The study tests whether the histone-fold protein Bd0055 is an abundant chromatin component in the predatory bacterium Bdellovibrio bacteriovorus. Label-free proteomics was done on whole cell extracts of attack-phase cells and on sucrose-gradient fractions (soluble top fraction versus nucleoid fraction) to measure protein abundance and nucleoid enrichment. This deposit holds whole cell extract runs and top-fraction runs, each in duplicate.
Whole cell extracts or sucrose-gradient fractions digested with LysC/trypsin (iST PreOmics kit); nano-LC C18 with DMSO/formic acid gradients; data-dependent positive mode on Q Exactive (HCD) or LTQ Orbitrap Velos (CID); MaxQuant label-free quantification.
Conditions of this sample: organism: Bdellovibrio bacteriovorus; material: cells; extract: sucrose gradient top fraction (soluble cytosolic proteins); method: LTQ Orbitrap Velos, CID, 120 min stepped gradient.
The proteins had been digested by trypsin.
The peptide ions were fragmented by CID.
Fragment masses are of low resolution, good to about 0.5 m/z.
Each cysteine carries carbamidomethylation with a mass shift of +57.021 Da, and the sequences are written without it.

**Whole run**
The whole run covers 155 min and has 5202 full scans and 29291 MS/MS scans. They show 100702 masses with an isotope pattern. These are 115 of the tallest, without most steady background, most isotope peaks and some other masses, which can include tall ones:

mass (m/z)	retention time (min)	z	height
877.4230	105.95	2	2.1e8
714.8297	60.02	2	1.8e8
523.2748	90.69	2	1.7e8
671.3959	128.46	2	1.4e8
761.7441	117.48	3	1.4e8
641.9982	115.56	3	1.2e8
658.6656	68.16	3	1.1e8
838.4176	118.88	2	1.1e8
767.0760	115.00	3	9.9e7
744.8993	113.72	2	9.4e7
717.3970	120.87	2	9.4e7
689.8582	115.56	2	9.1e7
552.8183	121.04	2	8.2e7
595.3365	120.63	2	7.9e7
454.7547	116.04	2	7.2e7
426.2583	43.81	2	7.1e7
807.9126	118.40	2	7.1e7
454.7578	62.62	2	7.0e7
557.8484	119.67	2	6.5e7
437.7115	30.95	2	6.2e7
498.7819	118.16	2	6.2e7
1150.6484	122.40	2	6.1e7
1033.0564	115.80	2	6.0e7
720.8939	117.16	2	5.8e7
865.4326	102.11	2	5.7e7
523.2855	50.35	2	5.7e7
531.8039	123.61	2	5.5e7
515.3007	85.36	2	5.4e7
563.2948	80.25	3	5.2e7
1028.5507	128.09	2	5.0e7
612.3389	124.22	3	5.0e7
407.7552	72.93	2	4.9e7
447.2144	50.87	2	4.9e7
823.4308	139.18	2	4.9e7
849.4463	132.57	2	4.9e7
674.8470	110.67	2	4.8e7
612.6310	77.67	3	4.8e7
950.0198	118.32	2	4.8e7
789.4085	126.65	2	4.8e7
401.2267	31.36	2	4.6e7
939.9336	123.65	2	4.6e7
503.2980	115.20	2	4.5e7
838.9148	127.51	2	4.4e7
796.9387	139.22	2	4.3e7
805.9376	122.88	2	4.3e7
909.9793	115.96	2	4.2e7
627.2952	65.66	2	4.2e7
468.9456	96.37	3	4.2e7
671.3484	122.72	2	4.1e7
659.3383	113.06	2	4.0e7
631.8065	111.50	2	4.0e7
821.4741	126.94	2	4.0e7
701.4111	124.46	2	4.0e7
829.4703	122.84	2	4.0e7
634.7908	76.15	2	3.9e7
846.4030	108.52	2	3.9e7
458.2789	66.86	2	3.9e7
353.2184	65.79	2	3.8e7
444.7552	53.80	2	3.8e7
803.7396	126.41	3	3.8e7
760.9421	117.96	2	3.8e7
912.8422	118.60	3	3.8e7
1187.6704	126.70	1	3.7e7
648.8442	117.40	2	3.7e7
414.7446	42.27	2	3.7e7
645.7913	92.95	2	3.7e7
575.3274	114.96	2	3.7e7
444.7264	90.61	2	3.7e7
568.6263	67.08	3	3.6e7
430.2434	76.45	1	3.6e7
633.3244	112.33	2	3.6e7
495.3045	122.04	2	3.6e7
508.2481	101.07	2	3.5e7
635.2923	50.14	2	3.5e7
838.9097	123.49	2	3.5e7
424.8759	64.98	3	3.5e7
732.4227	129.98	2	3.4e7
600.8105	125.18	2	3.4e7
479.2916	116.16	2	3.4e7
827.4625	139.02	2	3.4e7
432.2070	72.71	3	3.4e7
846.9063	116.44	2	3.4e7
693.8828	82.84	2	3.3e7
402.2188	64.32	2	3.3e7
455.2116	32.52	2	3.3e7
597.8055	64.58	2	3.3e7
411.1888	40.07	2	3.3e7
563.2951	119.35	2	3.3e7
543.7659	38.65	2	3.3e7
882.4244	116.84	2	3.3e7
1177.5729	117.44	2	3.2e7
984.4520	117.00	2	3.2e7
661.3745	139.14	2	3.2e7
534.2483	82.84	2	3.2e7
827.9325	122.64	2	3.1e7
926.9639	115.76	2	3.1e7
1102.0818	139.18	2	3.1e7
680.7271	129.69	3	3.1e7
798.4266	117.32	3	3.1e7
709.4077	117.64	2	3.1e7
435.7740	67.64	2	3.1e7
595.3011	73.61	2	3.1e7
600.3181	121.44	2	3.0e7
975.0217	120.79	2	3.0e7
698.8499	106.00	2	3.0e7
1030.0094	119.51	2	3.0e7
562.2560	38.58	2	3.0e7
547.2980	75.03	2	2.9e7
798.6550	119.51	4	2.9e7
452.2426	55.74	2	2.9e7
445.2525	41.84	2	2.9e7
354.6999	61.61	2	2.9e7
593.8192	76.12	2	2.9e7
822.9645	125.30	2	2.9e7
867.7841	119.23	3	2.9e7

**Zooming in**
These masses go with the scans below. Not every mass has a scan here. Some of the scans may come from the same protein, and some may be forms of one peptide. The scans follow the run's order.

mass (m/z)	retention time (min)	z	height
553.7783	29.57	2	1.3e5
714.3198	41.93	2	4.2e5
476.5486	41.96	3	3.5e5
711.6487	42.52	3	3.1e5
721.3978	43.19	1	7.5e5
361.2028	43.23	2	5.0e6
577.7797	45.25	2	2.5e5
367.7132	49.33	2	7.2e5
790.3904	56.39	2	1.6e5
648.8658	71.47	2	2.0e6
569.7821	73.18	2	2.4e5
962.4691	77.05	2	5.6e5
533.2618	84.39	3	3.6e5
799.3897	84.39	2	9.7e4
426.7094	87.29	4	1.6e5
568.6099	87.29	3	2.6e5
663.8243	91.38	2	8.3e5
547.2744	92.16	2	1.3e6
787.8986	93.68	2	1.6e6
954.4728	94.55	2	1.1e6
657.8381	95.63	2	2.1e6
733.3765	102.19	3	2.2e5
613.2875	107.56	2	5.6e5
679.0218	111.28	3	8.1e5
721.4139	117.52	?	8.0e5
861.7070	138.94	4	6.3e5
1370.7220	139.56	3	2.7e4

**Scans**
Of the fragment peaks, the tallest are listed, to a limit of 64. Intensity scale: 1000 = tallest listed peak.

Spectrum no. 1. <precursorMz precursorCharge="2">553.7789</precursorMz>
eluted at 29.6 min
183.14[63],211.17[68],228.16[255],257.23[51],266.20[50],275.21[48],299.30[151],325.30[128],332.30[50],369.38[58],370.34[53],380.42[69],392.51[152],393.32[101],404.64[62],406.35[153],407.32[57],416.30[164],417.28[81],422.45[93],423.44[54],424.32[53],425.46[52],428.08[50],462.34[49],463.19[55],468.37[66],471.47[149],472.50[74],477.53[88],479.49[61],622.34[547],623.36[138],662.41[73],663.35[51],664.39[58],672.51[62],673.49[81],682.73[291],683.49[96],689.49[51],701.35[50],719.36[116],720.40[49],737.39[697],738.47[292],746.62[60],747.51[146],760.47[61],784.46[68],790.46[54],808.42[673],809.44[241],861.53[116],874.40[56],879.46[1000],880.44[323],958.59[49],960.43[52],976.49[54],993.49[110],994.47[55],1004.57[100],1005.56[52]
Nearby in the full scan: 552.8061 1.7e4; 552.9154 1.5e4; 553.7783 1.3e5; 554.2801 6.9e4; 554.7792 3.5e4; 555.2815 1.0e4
Ranking: unassigned

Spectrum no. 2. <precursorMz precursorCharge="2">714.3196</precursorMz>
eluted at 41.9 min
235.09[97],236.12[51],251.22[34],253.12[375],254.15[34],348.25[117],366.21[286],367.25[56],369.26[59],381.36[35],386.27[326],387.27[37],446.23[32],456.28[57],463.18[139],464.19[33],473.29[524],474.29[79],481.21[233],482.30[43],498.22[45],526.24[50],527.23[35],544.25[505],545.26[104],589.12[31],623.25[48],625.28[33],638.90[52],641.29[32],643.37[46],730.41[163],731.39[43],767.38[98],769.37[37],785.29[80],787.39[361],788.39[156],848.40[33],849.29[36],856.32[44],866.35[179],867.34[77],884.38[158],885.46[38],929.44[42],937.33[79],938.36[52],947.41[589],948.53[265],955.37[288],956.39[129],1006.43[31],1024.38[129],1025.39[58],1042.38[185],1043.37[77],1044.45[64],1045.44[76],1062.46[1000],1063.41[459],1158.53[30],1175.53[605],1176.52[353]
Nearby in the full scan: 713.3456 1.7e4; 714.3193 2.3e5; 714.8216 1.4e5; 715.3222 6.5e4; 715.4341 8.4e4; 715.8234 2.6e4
Ranking:
  DHLDCGSVASPNR | almost certain
Assigned peaks: 235.09 -> b2-H2O | 253.12 -> b2 | 348.25 -> b3-H2O | 366.21 -> b3 | 367.25 -> b3 isotope | 369.26 -> y3-NH3 | 386.27 -> y3 | 387.27 -> y3 isotope | 456.28 -> y4-NH3 | 463.18 -> b4-H2O | 473.29 -> y4 | 481.21 -> b4 | 482.30 -> b4 isotope | 526.24 -> y5-H2O | 544.25 -> y5 | 545.26 -> y5 isotope | 623.25 -> b5-H2O | 625.28 -> y6-H2O | 641.29 -> b5 | 643.37 -> y6 | 730.41 -> y7 | 731.39 -> y7 isotope | 767.38 -> b7-H2O | 769.37 -> y8-H2O | 785.29 -> b7 | 787.39 -> y8 | 788.39 -> y8 isotope | 856.32 -> a8 | 866.35 -> b8-H2O | 867.34 -> b8-H2O isotope | 884.38 -> b8 | 885.46 -> b8 isotope | 929.44 -> y9-H2O | 937.33 -> b9-H2O | 938.36 -> b9-H2O isotope | 947.41 -> y9 | 948.53 -> y9 isotope | 955.37 -> b9 | 956.39 -> b9 isotope | 1024.38 -> b10-H2O | 1025.39 -> b10-H2O isotope | 1042.38 -> b10 | 1043.37 -> b10 isotope | 1045.44 -> y10-NH3 | 1062.46 -> y10 | 1063.41 -> y10 isotope | 1158.53 -> y11-NH3 | 1175.53 -> y11 | 1176.52 -> y11 isotope

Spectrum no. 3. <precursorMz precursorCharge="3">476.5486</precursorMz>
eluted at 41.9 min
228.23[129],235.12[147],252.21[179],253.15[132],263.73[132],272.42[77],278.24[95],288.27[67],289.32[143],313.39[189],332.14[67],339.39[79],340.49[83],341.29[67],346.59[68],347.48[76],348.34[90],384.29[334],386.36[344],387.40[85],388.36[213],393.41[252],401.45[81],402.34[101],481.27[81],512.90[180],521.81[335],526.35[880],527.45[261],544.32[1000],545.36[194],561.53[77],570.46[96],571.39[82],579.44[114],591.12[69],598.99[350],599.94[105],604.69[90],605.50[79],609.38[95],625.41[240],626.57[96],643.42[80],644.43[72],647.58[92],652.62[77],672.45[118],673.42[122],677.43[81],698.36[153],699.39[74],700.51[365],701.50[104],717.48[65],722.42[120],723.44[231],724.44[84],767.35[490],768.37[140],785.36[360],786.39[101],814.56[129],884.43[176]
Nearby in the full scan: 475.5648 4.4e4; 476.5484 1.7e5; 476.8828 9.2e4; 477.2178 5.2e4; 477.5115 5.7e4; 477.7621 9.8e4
Same neutral mass as scan 2, at another charge and at about the same time. The peaks in common include scan 2's b4, b7, b8, y3, y5 and y6.
Ranking:
  DHLDCGSVASPNR | almost certain
Assigned peaks: 235.12 -> b2-H2O | 289.32 -> y2 | 384.29 -> b7-H2O++ | 386.36 -> y3 | 387.40 -> y3 isotope | 393.41 -> b7++ | 481.27 -> b4 | 512.90 -> b10-H2O++ | 521.81 -> b10++ | 526.35 -> y5-H2O | 527.45 -> y5-H2O isotope | 544.32 -> y5 | 545.36 -> y5 isotope | 561.53 -> b11-H2O++ | 570.46 -> b11++ | 643.42 -> y6 | 698.36 -> b6 | 699.39 -> b6 isotope | 767.35 -> b7-H2O | 768.37 -> b7-H2O isotope | 785.36 -> b7 | 786.39 -> b7 isotope | 884.43 -> b8

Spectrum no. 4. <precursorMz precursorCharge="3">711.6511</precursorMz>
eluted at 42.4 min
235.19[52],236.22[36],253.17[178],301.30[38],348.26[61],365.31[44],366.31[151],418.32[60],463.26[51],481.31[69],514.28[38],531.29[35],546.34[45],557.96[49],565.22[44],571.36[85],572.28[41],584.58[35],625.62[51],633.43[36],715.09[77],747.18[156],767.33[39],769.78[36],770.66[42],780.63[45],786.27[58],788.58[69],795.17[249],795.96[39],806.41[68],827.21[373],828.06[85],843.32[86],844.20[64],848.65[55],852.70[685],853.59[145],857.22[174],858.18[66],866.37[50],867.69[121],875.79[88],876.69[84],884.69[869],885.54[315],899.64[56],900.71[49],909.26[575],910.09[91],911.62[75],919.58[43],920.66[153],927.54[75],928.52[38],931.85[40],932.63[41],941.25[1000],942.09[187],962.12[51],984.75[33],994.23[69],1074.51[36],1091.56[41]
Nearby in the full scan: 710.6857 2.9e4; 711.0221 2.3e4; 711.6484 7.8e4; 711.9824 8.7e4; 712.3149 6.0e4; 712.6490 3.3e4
Against scan 2, the neutral mass is about 705.31 Da heavier. Shared peaks include that scan's b2, b3 and b4. Moved by the same mass: that scan's y3 to 1091.56 (y9 here).
Ranking:
  DHLDCGSVASPNRETEAM(ox)K | almost certain
Assigned peaks: 235.19 -> b2-H2O | 253.17 -> b2 | 365.31 -> y3 | 366.31 -> b3 | 463.26 -> b4-H2O | 481.31 -> b4 | 625.62 -> y11++ | 747.18 -> y14++ | 767.33 -> b7-H2O | 827.21 -> y15++ | 884.69 -> y16++ | 920.66 -> b17++ | 941.25 -> y17++ | 1091.56 -> y9

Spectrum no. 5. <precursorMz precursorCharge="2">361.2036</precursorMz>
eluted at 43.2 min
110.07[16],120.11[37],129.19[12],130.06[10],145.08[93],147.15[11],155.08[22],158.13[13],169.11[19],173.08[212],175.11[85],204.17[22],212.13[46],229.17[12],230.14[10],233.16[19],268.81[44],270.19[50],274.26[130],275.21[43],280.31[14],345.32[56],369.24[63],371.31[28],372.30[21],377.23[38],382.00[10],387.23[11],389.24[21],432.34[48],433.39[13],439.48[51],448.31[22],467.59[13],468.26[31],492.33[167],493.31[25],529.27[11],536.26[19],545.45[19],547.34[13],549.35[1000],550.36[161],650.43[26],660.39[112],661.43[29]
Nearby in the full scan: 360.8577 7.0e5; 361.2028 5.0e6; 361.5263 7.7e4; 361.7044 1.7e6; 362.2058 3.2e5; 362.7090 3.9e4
Ranking:
  ATGFAVR | almost certain
Assigned peaks: 120.11 -> imm F | 145.08 -> a2 | 155.08 -> b2-H2O | 173.08 -> b2 | 175.11 -> y1 | 212.13 -> b3-H2O | 274.26 -> y2 | 345.32 -> y3 | 377.23 -> b4 | 448.31 -> b5 | 492.33 -> y4 | 493.31 -> y4 isotope | 549.35 -> y5 | 550.36 -> y5 isotope | 650.43 -> y6

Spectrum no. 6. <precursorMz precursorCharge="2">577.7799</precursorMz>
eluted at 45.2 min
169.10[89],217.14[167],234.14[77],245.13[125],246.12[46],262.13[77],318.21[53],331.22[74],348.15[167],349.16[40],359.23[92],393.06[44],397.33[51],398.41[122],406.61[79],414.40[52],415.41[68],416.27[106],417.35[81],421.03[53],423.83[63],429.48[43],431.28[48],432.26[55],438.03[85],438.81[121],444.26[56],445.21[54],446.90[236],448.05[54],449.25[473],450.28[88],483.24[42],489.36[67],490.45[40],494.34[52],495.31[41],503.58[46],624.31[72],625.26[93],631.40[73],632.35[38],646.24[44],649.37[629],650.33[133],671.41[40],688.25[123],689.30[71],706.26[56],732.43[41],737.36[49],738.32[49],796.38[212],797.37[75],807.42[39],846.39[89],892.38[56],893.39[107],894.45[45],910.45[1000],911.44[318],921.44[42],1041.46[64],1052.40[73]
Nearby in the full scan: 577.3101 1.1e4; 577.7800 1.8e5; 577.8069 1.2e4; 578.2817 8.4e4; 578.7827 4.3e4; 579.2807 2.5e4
Ranking:
  LMNM(ox)SITNSK | almost certain
Assigned peaks: 217.14 -> a2 or y2-NH3 | 234.14 -> y2 | 245.13 -> b2 | 348.15 -> y3 | 359.23 -> b3 | 431.28 -> y4-H2O | 432.26 -> y4-NH3 | 446.90 -> y8-H2O++ | 449.25 -> y4 | 450.28 -> y4 isotope | 631.40 -> y6-H2O | 649.37 -> y6 | 650.33 -> y6 isotope | 688.25 -> b6-H2O | 706.26 -> b6 | 796.38 -> y7 | 797.37 -> y7 isotope | 807.42 -> b7 | 892.38 -> y8-H2O | 893.39 -> y8-NH3 or a8 | 910.45 -> y8 | 911.44 -> y8 isotope | 921.44 -> b8 | 1041.46 -> y9

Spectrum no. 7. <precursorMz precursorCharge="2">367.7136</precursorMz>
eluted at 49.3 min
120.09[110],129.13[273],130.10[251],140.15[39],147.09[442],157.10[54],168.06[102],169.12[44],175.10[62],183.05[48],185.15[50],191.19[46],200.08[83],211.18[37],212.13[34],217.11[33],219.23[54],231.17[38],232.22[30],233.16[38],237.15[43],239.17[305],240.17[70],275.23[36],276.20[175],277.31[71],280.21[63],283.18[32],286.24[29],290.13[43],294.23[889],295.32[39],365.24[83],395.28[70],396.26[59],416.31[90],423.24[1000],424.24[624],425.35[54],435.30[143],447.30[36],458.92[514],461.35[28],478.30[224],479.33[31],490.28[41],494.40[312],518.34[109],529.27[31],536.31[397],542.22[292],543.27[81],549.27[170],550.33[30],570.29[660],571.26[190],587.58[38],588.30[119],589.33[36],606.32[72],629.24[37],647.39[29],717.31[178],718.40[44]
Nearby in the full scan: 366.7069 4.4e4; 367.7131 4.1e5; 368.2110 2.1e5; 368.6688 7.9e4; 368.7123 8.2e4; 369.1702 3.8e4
Ranking:
  QGALAFK | almost certain
Assigned peaks: 120.09 -> imm F | 129.13 -> y1-H2O | 147.09 -> y1 | 168.06 -> b2-H2O | 239.17 -> b3-H2O | 276.20 -> y2-H2O | 294.23 -> y2 | 365.24 -> y3 | 423.24 -> b5-H2O | 461.35 -> y4-NH3 | 478.30 -> y4 | 479.33 -> y4 isotope | 549.27 -> y5 | 550.33 -> y5 isotope | 570.29 -> b6-H2O | 588.30 -> b6 | 606.32 -> y6

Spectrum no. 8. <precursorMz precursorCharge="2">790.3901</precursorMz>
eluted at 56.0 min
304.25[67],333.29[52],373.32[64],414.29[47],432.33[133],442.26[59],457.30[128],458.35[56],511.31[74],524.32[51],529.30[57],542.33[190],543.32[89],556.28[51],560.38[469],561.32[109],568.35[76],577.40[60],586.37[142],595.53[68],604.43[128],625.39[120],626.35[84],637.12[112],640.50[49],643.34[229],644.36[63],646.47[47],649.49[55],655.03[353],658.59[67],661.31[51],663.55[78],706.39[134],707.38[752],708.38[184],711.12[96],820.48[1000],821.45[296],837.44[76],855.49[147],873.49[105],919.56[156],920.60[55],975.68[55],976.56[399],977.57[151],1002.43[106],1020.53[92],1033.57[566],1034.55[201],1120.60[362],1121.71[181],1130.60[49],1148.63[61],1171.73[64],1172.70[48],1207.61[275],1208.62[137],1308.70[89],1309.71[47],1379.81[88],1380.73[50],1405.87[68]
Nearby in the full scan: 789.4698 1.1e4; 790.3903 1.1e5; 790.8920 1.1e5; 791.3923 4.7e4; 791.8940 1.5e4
Ranking:
  TVATSSGGVLM(ox)QQER | almost certain
Assigned peaks: 304.25 -> y2 | 373.32 -> b4 | 414.29 -> y3-H2O | 432.33 -> y3 | 442.26 -> b5-H2O | 529.30 -> b6-H2O | 542.33 -> y4-H2O | 560.38 -> y4 | 561.32 -> y4 isotope | 586.37 -> b7-H2O | 604.43 -> b7 or y11++ | 643.34 -> b8-H2O | 644.36 -> b8-H2O isotope | 655.03 -> y12++ | 661.31 -> b8 | 707.38 -> y5 | 708.38 -> y5 isotope | 820.48 -> y6 | 821.45 -> y6 isotope | 855.49 -> b10-H2O | 873.49 -> b10 | 919.56 -> y7 | 920.60 -> y7 isotope | 976.56 -> y8 | 977.57 -> y8 isotope | 1020.53 -> b11 | 1033.57 -> y9 | 1034.55 -> y9 isotope | 1120.60 -> y10 | 1121.71 -> y10 isotope | 1130.60 -> b12-H2O | 1148.63 -> b12 | 1207.61 -> y11 | 1208.62 -> y11 isotope | 1308.70 -> y12 | 1309.71 -> y12 isotope | 1379.81 -> y13 | 1380.73 -> y13 isotope | 1405.87 -> b14

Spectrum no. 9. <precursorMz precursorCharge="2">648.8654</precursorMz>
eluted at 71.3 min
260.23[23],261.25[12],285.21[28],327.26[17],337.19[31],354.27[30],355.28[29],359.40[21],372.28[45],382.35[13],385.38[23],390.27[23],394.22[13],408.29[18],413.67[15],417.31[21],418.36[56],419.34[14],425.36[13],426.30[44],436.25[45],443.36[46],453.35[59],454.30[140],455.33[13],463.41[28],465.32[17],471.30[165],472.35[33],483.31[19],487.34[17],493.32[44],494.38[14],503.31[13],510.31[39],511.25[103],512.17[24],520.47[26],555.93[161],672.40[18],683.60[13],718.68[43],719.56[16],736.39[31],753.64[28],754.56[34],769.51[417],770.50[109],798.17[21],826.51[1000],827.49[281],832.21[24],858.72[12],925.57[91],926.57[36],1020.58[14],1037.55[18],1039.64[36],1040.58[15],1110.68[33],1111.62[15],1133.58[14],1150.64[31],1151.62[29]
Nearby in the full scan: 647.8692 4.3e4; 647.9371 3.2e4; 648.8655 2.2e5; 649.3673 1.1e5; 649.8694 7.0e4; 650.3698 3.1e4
Ranking:
  SVANVGPGAGQVLK | almost certain
Assigned peaks: 260.23 -> y2 | 354.27 -> b4-H2O | 359.40 -> y3 | 372.28 -> b4 | 385.38 -> y8++ | 443.36 -> a5 | 453.35 -> b5-H2O | 454.30 -> b5-NH3 | 455.33 -> b5-NH3 isotope | 463.41 -> y10++ | 471.30 -> b5 | 472.35 -> b5 isotope | 487.34 -> y4 | 510.31 -> b6-H2O | 511.25 -> b6-NH3 | 512.17 -> b6-NH3 isotope | 520.47 -> y11++ | 555.93 -> y12++ | 736.39 -> b9-NH3 | 769.51 -> y8 | 770.50 -> y8 isotope | 826.51 -> y9 | 827.49 -> y9 isotope | 925.57 -> y10 | 926.57 -> y10 isotope | 1037.55 -> b12 | 1039.64 -> y11 | 1040.58 -> y11 isotope | 1110.68 -> y12 | 1111.62 -> y12 isotope | 1150.64 -> b13

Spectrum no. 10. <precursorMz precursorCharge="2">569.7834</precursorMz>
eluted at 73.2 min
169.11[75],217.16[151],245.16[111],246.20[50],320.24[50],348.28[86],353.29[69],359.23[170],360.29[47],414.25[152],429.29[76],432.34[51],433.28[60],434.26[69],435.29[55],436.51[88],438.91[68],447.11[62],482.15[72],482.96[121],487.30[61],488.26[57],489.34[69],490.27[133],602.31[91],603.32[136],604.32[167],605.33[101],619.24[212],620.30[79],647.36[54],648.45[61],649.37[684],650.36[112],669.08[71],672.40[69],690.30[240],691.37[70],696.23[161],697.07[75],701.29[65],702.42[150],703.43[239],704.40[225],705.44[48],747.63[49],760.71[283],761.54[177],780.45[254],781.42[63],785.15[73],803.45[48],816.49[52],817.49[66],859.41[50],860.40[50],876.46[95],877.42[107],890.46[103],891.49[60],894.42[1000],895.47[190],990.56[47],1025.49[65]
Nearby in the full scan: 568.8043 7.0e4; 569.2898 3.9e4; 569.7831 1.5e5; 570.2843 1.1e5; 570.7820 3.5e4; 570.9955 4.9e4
Compared with scan 6, the neutral mass is about 15.99 Da lighter. The peaks in common include that scan's b2, b3, y3 and y6. Moved by the same mass: scan 6's b6 to 690.30, y7 to 780.45, y8 to 894.42, y9 to 1025.49.
Ranking:
  LMNMSITNSK | almost certain
Assigned peaks: 217.16 -> a2 or y2-NH3 | 245.16 -> b2 | 348.28 -> y3 | 359.23 -> b3 | 360.29 -> b3 isotope | 490.27 -> b4 | 649.37 -> y6 | 650.36 -> y6 isotope | 672.40 -> b6-H2O | 690.30 -> b6 | 691.37 -> b6 isotope | 780.45 -> y7 | 781.42 -> y7 isotope | 876.46 -> y8-H2O | 877.42 -> y8-NH3 or a8 | 894.42 -> y8 | 895.47 -> y8 isotope | 1025.49 -> y9

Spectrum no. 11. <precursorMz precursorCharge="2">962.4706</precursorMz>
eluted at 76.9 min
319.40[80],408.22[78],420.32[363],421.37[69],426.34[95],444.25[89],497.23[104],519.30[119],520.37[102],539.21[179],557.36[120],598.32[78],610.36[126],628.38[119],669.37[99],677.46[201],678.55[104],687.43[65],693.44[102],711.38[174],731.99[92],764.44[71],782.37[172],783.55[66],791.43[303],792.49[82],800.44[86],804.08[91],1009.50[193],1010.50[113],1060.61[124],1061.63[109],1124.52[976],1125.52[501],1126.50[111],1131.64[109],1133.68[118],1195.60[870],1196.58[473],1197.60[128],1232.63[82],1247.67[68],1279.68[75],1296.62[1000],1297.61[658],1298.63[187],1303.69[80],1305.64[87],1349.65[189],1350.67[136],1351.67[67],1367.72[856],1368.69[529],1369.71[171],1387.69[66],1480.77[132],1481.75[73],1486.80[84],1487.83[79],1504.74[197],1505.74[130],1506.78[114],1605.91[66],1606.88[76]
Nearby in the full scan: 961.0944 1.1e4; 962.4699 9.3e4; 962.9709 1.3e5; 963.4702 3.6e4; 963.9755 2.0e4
Ranking:
  IADGSIATADM(ox)ANSAVTTAK | almost certain
Assigned peaks: 319.40 -> y3 | 420.32 -> y4 | 421.37 -> y4 isotope | 426.34 -> b5-H2O | 444.25 -> b5 | 519.30 -> y5 | 557.36 -> b6 | 598.32 -> y12++ | 610.36 -> b7-H2O | 628.38 -> b7 | 677.46 -> y7 | 678.55 -> y7 isotope | 711.38 -> b8-H2O | 731.99 -> y15-H2O++ | 782.37 -> b9-H2O | 783.55 -> b9-H2O isotope | 791.43 -> y8 | 792.49 -> y8 isotope | 800.44 -> b9 | 804.08 -> y17-H2O++ | 1009.50 -> y10 | 1010.50 -> y10 isotope | 1124.52 -> y11 | 1125.52 -> y11 isotope | 1133.68 -> b12 | 1195.60 -> y12 | 1196.58 -> y12 isotope | 1247.67 -> b13 | 1279.68 -> y13-NH3 | 1296.62 -> y13 | 1297.61 -> y13 isotope | 1349.65 -> y14-H2O | 1367.72 -> y14 | 1368.69 -> y14 isotope | 1387.69 -> b15-H2O | 1480.77 -> y15 | 1481.75 -> y15 isotope | 1486.80 -> b16-H2O | 1504.74 -> b16 | 1505.74 -> b16 isotope | 1605.91 -> b17 | 1606.88 -> y17-H2O

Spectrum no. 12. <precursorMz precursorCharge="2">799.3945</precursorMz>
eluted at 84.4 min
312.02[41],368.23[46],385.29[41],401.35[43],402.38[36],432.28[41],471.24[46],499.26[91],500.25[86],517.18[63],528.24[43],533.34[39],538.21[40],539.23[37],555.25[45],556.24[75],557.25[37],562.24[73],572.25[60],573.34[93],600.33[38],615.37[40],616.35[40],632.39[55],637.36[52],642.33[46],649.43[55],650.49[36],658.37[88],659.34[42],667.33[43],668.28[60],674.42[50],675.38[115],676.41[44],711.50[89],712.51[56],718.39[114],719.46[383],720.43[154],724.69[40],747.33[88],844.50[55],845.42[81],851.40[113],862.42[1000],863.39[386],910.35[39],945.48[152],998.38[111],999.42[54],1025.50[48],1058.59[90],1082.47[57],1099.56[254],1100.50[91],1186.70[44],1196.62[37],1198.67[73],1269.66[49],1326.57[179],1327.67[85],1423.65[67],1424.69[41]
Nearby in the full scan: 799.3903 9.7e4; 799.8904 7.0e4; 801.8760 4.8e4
Ranking:
  DRGAVTFDYGNNLR | highly likely
Assigned peaks: 385.29 -> y3-NH3 | 471.24 -> a5 | 499.26 -> b5 | 555.25 -> y5-H2O | 556.24 -> y5-NH3 | 557.25 -> y5-NH3 isotope | 572.25 -> a6 | 573.34 -> y5 | 600.33 -> b6 | 718.39 -> y6-H2O | 719.46 -> a7 or y6-NH3 | 747.33 -> b7 | 844.50 -> b8-H2O | 845.42 -> b8-NH3 | 851.40 -> y7 | 862.42 -> b8 | 863.39 -> b8 isotope | 998.38 -> y8 | 999.42 -> y8 isotope | 1025.50 -> b9 | 1099.56 -> y9 | 1100.50 -> y9 isotope | 1196.62 -> b11 | 1198.67 -> y10 | 1269.66 -> y11 | 1326.57 -> y12 | 1327.67 -> y12 isotope | 1423.65 -> b13 | 1424.69 -> b13 isotope

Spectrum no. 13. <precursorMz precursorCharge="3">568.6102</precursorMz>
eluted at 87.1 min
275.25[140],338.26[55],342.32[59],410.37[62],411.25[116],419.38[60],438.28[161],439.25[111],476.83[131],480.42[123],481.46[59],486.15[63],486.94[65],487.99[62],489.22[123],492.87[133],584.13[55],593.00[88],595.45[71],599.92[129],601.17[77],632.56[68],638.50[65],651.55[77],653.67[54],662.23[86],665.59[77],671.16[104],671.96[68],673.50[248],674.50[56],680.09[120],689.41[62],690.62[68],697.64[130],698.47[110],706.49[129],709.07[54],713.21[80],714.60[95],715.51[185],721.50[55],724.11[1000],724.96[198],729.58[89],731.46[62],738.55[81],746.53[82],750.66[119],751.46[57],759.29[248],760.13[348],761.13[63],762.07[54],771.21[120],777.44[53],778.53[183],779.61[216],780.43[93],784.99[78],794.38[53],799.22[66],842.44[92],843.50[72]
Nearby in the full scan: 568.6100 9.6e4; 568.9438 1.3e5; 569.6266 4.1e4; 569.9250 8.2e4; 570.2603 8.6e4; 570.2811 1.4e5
Ranking:
  WATWEHFNELDKK | almost certain
Assigned peaks: 275.25 -> y2 | 673.50 -> y10++ | 706.49 -> b11-H2O++ | 724.11 -> y11++ | 746.53 -> y6 | 759.29 -> y12++ | 779.61 -> b12++

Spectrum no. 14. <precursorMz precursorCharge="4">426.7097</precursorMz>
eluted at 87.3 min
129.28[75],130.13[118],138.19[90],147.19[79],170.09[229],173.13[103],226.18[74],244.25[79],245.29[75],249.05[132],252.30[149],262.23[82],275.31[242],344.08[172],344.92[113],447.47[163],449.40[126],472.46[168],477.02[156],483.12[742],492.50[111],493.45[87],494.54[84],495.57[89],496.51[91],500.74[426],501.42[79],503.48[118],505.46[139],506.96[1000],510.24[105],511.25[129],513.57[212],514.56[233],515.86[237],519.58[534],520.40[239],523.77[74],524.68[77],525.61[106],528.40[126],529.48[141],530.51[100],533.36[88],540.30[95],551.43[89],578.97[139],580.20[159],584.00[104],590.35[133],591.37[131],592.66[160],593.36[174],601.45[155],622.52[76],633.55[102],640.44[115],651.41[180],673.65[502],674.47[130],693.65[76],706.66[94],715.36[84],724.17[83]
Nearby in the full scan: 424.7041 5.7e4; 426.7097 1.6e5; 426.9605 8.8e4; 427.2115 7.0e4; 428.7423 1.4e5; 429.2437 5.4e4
The same neutral mass as scan 13, in a different charge state and at about the same time. The peaks in common include scan 13's y2, y10++ and y11++.
Ranking:
  WATWEHFNELDKK | almost certain
Assigned peaks: 147.19 -> y1 | 275.31 -> y2 | 447.47 -> y7++ | 483.12 -> y11+++ | 503.48 -> y4 | 506.96 -> y12+++ or y8-H2O++ | 515.86 -> y8++ | 580.20 -> y9++ | 601.45 -> b9++ | 673.65 -> y10++ | 724.17 -> y11++

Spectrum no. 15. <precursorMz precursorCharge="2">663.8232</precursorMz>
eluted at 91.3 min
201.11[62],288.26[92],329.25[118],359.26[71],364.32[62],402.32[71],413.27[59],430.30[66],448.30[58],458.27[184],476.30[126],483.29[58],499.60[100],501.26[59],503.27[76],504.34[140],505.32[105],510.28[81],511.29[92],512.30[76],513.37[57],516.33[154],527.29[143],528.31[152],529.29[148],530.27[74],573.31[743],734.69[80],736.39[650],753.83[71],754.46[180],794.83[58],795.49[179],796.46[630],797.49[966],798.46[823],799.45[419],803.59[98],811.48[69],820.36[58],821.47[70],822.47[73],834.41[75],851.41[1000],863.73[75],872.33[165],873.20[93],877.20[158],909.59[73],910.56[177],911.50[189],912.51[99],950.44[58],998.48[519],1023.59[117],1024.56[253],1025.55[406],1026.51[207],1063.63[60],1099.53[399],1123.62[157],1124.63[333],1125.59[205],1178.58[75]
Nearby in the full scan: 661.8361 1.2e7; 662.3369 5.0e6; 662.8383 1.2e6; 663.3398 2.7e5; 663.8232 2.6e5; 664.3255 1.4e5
Relative to scan 12, this peptide measures about 271.14 Da lighter. The peaks in common include scan 12's y5, y7, y8 and y9. Shifted by that mass: that scan's b6 to 329.25 (b4 here), b7 to 476.30 (b5 here), b9 to 754.46 (b7 here).
Ranking:
  GAVTFDYGNNLR | almost certain
Assigned peaks: 288.26 -> y2 | 329.25 -> b4 | 402.32 -> y3 | 448.30 -> a5 | 458.27 -> b5-H2O | 476.30 -> b5 | 516.33 -> y4 | 573.31 -> y5 | 736.39 -> y6 | 754.46 -> b7 | 811.48 -> b8 | 834.41 -> y7-NH3 | 851.41 -> y7 | 998.48 -> y8 | 1099.53 -> y9

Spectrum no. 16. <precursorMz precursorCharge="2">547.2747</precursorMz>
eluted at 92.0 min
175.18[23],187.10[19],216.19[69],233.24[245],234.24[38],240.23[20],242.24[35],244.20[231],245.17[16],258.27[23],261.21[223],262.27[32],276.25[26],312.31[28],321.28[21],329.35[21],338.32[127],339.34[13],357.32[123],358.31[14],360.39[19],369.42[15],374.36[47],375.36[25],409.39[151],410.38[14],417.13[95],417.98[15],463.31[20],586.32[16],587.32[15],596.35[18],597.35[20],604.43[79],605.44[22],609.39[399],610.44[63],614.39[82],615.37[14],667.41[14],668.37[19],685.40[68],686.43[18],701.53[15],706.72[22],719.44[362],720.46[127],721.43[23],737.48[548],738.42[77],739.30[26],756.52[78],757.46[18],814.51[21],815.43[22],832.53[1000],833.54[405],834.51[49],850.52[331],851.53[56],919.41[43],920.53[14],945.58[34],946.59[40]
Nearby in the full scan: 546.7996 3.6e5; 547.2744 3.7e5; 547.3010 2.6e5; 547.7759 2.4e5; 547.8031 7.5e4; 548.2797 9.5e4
Ranking:
  GWLQEAAYR | almost certain
Assigned peaks: 175.18 -> y1 | 216.19 -> a2 | 244.20 -> b2 | 321.28 -> y2-NH3 | 329.35 -> a3 | 338.32 -> y2 | 357.32 -> b3 | 358.31 -> b3 isotope | 409.39 -> y3 | 410.38 -> y3 isotope | 597.35 -> b5-NH3 | 609.39 -> y5 | 610.44 -> y5 isotope | 614.39 -> b5 | 615.37 -> b5 isotope | 685.40 -> b6 | 686.43 -> b6 isotope | 737.48 -> y6 | 756.52 -> b7 | 757.46 -> b7 isotope | 850.52 -> y7 | 851.53 -> y7 isotope | 919.41 -> b8 | 920.53 -> b8 isotope

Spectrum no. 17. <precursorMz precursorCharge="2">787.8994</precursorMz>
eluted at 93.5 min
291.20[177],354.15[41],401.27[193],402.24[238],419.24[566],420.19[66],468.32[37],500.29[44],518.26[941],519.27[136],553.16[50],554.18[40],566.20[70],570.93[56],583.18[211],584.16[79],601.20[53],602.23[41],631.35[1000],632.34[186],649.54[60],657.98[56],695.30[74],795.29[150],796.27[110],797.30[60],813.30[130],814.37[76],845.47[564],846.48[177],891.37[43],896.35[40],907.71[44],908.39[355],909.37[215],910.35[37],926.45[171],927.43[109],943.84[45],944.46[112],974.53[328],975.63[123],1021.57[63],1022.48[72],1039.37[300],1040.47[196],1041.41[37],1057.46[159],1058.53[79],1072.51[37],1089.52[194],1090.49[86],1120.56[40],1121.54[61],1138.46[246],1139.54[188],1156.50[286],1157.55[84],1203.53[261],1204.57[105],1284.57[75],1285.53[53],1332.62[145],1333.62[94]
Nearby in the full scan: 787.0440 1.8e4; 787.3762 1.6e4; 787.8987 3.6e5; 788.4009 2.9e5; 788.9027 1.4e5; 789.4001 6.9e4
Ranking:
  ELENDETLLVQSGK | almost certain
Assigned peaks: 291.20 -> y3 | 354.15 -> b3-H2O | 401.27 -> y4-H2O | 402.24 -> y4-NH3 | 419.24 -> y4 | 420.19 -> y4 isotope | 500.29 -> y5-H2O | 518.26 -> y5 | 519.27 -> y5 isotope | 583.18 -> b5-H2O | 601.20 -> b5 | 631.35 -> y6 | 632.34 -> y6 isotope | 813.30 -> b7-H2O | 845.47 -> y8 | 846.48 -> y8 isotope | 926.45 -> b8-H2O | 927.43 -> b8-H2O isotope | 944.46 -> b8 | 974.53 -> y9 | 975.63 -> y9 isotope | 1039.37 -> b9-H2O | 1057.46 -> b9 | 1058.53 -> b9 isotope | 1072.51 -> y10-NH3 | 1089.52 -> y10 | 1090.49 -> y10 isotope | 1138.46 -> b10-H2O | 1156.50 -> b10 | 1157.55 -> b10 isotope | 1203.53 -> y11 | 1204.57 -> y11 isotope | 1284.57 -> b11 | 1285.53 -> b11 isotope | 1332.62 -> y12 | 1333.62 -> y12 isotope

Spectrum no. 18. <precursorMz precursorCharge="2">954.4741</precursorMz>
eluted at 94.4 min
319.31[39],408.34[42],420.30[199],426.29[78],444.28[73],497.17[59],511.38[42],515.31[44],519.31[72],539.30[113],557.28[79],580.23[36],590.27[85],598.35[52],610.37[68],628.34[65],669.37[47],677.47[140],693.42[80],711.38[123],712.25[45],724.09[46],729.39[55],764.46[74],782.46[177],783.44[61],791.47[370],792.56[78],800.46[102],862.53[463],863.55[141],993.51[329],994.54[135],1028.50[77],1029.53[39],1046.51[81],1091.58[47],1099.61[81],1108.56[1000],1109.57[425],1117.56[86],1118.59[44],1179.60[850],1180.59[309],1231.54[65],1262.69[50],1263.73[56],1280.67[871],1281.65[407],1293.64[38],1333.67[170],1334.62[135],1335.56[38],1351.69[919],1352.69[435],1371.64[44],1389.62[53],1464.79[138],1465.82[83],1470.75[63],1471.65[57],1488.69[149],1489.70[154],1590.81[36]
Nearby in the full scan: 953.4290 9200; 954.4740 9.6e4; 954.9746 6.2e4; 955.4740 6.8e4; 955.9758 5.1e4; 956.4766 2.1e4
Compared with scan 11, this peptide measures about 15.99 Da lighter. Shared peaks include that scan's b6, b7, b9, y3, y4, y5, y7 and y8. Moved by the same mass: that scan's b12 to 1117.56, b13 to 1231.54, b16 to 1488.69, y10 to 993.51, y11 to 1108.56.
Ranking:
  IADGSIATADMANSAVTTAK | almost certain
Assigned peaks: 319.31 -> y3 | 420.30 -> y4 | 426.29 -> b5-H2O | 444.28 -> b5 | 519.31 -> y5 | 539.30 -> b6-H2O | 557.28 -> b6 | 590.27 -> y6 or y12++ | 610.37 -> b7-H2O | 628.34 -> b7 | 677.47 -> y7 | 711.38 -> b8-H2O | 712.25 -> b8-H2O isotope | 729.39 -> b8 | 782.46 -> b9-H2O | 791.47 -> y8 | 792.56 -> y8 isotope | 800.46 -> b9 | 862.53 -> y9 | 863.55 -> y9 isotope | 993.51 -> y10 | 994.54 -> y10 isotope | 1028.50 -> b11-H2O | 1046.51 -> b11 | 1091.58 -> y11-NH3 | 1099.61 -> b12-H2O | 1108.56 -> y11 | 1109.57 -> y11 isotope | 1117.56 -> b12 | 1118.59 -> b12 isotope | 1179.60 -> y12 | 1180.59 -> y12 isotope | 1231.54 -> b13 | 1262.69 -> y13-H2O | 1263.73 -> y13-NH3 | 1280.67 -> y13 | 1281.65 -> y13 isotope | 1333.67 -> y14-H2O | 1351.69 -> y14 | 1352.69 -> y14 isotope | 1371.64 -> b15-H2O | 1389.62 -> b15 | 1464.79 -> y15 | 1465.82 -> y15 isotope | 1470.75 -> b16-H2O | 1488.69 -> b16 | 1489.70 -> b16 isotope | 1590.81 -> y17-H2O

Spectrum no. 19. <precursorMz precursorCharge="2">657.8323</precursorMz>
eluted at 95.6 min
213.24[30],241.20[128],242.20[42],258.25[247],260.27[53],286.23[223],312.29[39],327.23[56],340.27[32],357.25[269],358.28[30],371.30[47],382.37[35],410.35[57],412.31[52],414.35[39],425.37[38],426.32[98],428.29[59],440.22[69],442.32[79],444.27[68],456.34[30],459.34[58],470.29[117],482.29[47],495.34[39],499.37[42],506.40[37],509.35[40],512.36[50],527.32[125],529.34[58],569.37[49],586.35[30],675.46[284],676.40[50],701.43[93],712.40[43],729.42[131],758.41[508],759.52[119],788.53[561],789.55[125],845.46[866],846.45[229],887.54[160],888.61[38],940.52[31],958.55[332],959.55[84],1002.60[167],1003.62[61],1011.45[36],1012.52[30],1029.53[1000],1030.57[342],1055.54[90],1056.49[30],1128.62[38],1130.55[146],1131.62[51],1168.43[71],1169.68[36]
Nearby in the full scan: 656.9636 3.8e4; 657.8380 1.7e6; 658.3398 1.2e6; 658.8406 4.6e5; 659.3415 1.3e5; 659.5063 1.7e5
Ranking:
  WVALSGDPNDIK | highly likely
Assigned peaks: 258.25 -> a2 | 260.27 -> y2 | 286.23 -> b2 | 340.27 -> b3-NH3 | 357.25 -> b3 | 442.32 -> a4 | 470.29 -> b4 | 529.34 -> a5 | 569.37 -> y5-NH3 | 586.35 -> y5 | 701.43 -> y6 | 729.42 -> b7 | 758.41 -> y7 | 759.52 -> y7 isotope | 845.46 -> y8 | 846.45 -> y8 isotope | 958.55 -> y9 | 959.55 -> y9 isotope | 1029.53 -> y10 | 1030.57 -> y10 isotope | 1055.54 -> b10 | 1056.49 -> b10 isotope | 1128.62 -> y11

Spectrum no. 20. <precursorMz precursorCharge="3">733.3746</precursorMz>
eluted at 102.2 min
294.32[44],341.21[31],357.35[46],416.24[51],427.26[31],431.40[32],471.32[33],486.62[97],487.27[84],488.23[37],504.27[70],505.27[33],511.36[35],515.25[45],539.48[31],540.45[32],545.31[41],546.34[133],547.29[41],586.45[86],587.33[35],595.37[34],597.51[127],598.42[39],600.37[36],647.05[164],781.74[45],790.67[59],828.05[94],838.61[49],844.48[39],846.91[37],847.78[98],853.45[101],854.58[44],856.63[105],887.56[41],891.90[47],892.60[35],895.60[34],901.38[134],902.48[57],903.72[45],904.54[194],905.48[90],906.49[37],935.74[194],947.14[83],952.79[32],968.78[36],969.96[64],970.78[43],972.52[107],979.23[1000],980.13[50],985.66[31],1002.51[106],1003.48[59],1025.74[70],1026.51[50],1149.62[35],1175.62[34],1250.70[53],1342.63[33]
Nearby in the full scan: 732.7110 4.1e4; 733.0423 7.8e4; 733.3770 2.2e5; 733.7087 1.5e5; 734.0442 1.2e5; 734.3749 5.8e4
Ranking:
  LQSSAQQIGISLPHSLEDM(ox)K | highly likely
Assigned peaks: 294.32 -> y2 | 416.24 -> b4 | 487.27 -> b5 | 488.23 -> b5 isotope | 597.51 -> b6-H2O | 847.78 -> y15-H2O++ | 856.63 -> y15++ or b8 | 935.74 -> y17++ | 972.52 -> y8 | 979.23 -> y18++ | 1342.63 -> y12

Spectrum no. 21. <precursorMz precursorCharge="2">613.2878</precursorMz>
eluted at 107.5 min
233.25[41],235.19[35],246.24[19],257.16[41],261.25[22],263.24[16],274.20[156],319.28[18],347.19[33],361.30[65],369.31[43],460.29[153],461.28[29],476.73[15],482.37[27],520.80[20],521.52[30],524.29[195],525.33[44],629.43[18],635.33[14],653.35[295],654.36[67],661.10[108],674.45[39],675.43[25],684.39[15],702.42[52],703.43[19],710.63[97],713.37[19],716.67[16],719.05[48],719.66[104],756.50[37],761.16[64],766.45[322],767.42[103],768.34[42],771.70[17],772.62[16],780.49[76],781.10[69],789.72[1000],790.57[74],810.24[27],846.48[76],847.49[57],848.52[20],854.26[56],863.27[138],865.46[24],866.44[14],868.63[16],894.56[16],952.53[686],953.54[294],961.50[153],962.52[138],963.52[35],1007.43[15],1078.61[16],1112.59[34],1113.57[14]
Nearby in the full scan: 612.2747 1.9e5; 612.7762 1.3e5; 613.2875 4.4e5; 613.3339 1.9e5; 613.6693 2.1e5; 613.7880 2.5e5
Ranking:
  ICWLEYGER | almost certain
Assigned peaks: 246.24 -> a2 | 257.16 -> b2-NH3 | 274.20 -> b2 | 361.30 -> y3 | 460.29 -> b3 | 461.28 -> b3 isotope | 524.29 -> y4 | 525.33 -> y4 isotope | 653.35 -> y5 | 654.36 -> y5 isotope | 674.45 -> a5 | 684.39 -> b5-H2O | 702.42 -> b5 | 703.43 -> b5 isotope | 766.45 -> y6 | 767.42 -> y6 isotope | 865.46 -> b6 | 866.44 -> b6 isotope | 952.53 -> y7 | 953.54 -> y7 isotope | 1112.59 -> y8 | 1113.57 -> y8 isotope

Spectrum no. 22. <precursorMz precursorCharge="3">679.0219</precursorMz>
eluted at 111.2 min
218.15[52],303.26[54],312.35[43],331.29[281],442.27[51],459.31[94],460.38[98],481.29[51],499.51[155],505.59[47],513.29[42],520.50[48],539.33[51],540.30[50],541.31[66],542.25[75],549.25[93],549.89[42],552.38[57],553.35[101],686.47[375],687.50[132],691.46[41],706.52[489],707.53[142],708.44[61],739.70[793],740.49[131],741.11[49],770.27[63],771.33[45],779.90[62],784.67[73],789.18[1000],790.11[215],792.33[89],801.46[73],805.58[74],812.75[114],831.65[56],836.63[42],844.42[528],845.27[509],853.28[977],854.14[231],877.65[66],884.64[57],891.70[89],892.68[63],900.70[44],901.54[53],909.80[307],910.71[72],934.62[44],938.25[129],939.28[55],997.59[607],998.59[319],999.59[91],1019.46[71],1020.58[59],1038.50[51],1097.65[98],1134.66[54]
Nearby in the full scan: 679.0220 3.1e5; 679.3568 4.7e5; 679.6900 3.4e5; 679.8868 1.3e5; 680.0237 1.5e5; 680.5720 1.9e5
Ranking:
  CGIQVTELHPVDPELISK | almost certain
Assigned peaks: 218.15 -> b2 | 303.26 -> a3 | 331.29 -> b3 | 459.31 -> b4 | 460.38 -> y4 | 499.51 -> y9++ | 541.31 -> b5-NH3 | 686.47 -> y6 | 687.50 -> y6 isotope | 739.70 -> y13++ | 789.18 -> y14++ | 801.46 -> y7 | 853.28 -> y15++ | 909.80 -> y16++ | 938.25 -> y17++ | 997.59 -> y9 | 998.59 -> y9 isotope | 1038.50 -> b9 | 1134.66 -> y10

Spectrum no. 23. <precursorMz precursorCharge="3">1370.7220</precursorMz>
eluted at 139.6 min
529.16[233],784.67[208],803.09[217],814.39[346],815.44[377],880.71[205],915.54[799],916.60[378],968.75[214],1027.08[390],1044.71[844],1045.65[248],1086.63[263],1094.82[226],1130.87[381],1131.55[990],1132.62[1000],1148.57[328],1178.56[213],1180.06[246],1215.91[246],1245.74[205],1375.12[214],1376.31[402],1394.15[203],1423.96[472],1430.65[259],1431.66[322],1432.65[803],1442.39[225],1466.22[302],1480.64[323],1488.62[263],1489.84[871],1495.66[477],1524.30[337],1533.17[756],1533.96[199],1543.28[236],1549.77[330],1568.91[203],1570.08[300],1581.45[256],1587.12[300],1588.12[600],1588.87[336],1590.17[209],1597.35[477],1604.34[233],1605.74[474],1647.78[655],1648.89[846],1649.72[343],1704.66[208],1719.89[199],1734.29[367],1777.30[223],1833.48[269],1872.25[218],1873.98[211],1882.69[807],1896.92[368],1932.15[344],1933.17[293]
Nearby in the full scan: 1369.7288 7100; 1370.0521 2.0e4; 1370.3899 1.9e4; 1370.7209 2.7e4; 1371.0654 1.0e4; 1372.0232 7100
Ranking: unknown

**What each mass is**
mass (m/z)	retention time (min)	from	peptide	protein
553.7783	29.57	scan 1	not assigned	-
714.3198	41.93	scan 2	DHLDCGSVASPNR	hutU
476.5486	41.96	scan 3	DHLDCGSVASPNR	hutU
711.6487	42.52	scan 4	DHLDCGSVASPNRETEAM(ox)K	hutU
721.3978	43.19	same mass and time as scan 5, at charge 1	ATGFAVR	rplP
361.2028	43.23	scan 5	ATGFAVR	rplP
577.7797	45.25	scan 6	LMNM(ox)SITNSK	Cell wall surface anchor family protein (Q6MJA9)
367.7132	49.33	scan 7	QGALAFK	ilvE
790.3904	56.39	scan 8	TVATSSGGVLM(ox)QQER	Uncharacterized protein (Q6MGY9)
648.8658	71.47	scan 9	SVANVGPGAGQVLK	Cell wall surface anchor family protein (Q6MJA9)
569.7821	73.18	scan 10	LMNMSITNSK	Cell wall surface anchor family protein (Q6MJA9)
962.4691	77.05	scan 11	IADGSIATADM(ox)ANSAVTTAK	Cell wall surface anchor family protein (Q6MJA9)
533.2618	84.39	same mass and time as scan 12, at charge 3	DRGAVTFDYGNNLR	hutU
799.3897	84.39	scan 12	DRGAVTFDYGNNLR	hutU
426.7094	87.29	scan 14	WATWEHFNELDKK	hutU
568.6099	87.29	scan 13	WATWEHFNELDKK	hutU
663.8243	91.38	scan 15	GAVTFDYGNNLR	hutU
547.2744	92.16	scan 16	GWLQEAAYR	hutU
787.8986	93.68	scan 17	ELENDETLLVQSGK	hutU
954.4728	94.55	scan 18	IADGSIATADMANSAVTTAK	Cell wall surface anchor family protein (Q6MJA9)
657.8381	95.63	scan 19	WVALSGDPNDIK	hutU
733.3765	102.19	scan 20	LQSSAQQIGISLPHSLEDM(ox)K	ilvE
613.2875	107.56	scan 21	ICWLEYGER	hutU
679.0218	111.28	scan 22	CGIQVTELHPVDPELISK	Uncharacterized protein (Q6MGY9)
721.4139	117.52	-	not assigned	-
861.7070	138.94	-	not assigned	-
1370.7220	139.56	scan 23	not assigned	-

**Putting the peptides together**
- Scans 2, 3, 4, 12, 13, 14, 15, 16, 17, 19 and 21: 9 peptides of Urocanate hydratase (hutU, Q6MJM2). These scans cover residues 21-29, 71-84, 109-121, 312-325, 360-371, 407-415 and 440-458 of its 552 residues.
- Scans 6, 9, 10, 11 and 18: 3 peptides of Cell wall surface anchor family protein (Bd2872, Q6MJA9). These scans cover residues 312-321, 412-431 and 485-498 of its 626 residues.
- Scans 7 and 20: 2 peptides of Branched-chain amino acid aminotransferase (ilvE, Q6MMA2). These scans cover residues 80-99 and 298-304 of its 324 residues.
- Scans 8 and 22: 2 peptides of Uncharacterized protein (Bd3776, Q6MGY9). These scans cover residues 7-24 and 48-62 of its 279 residues.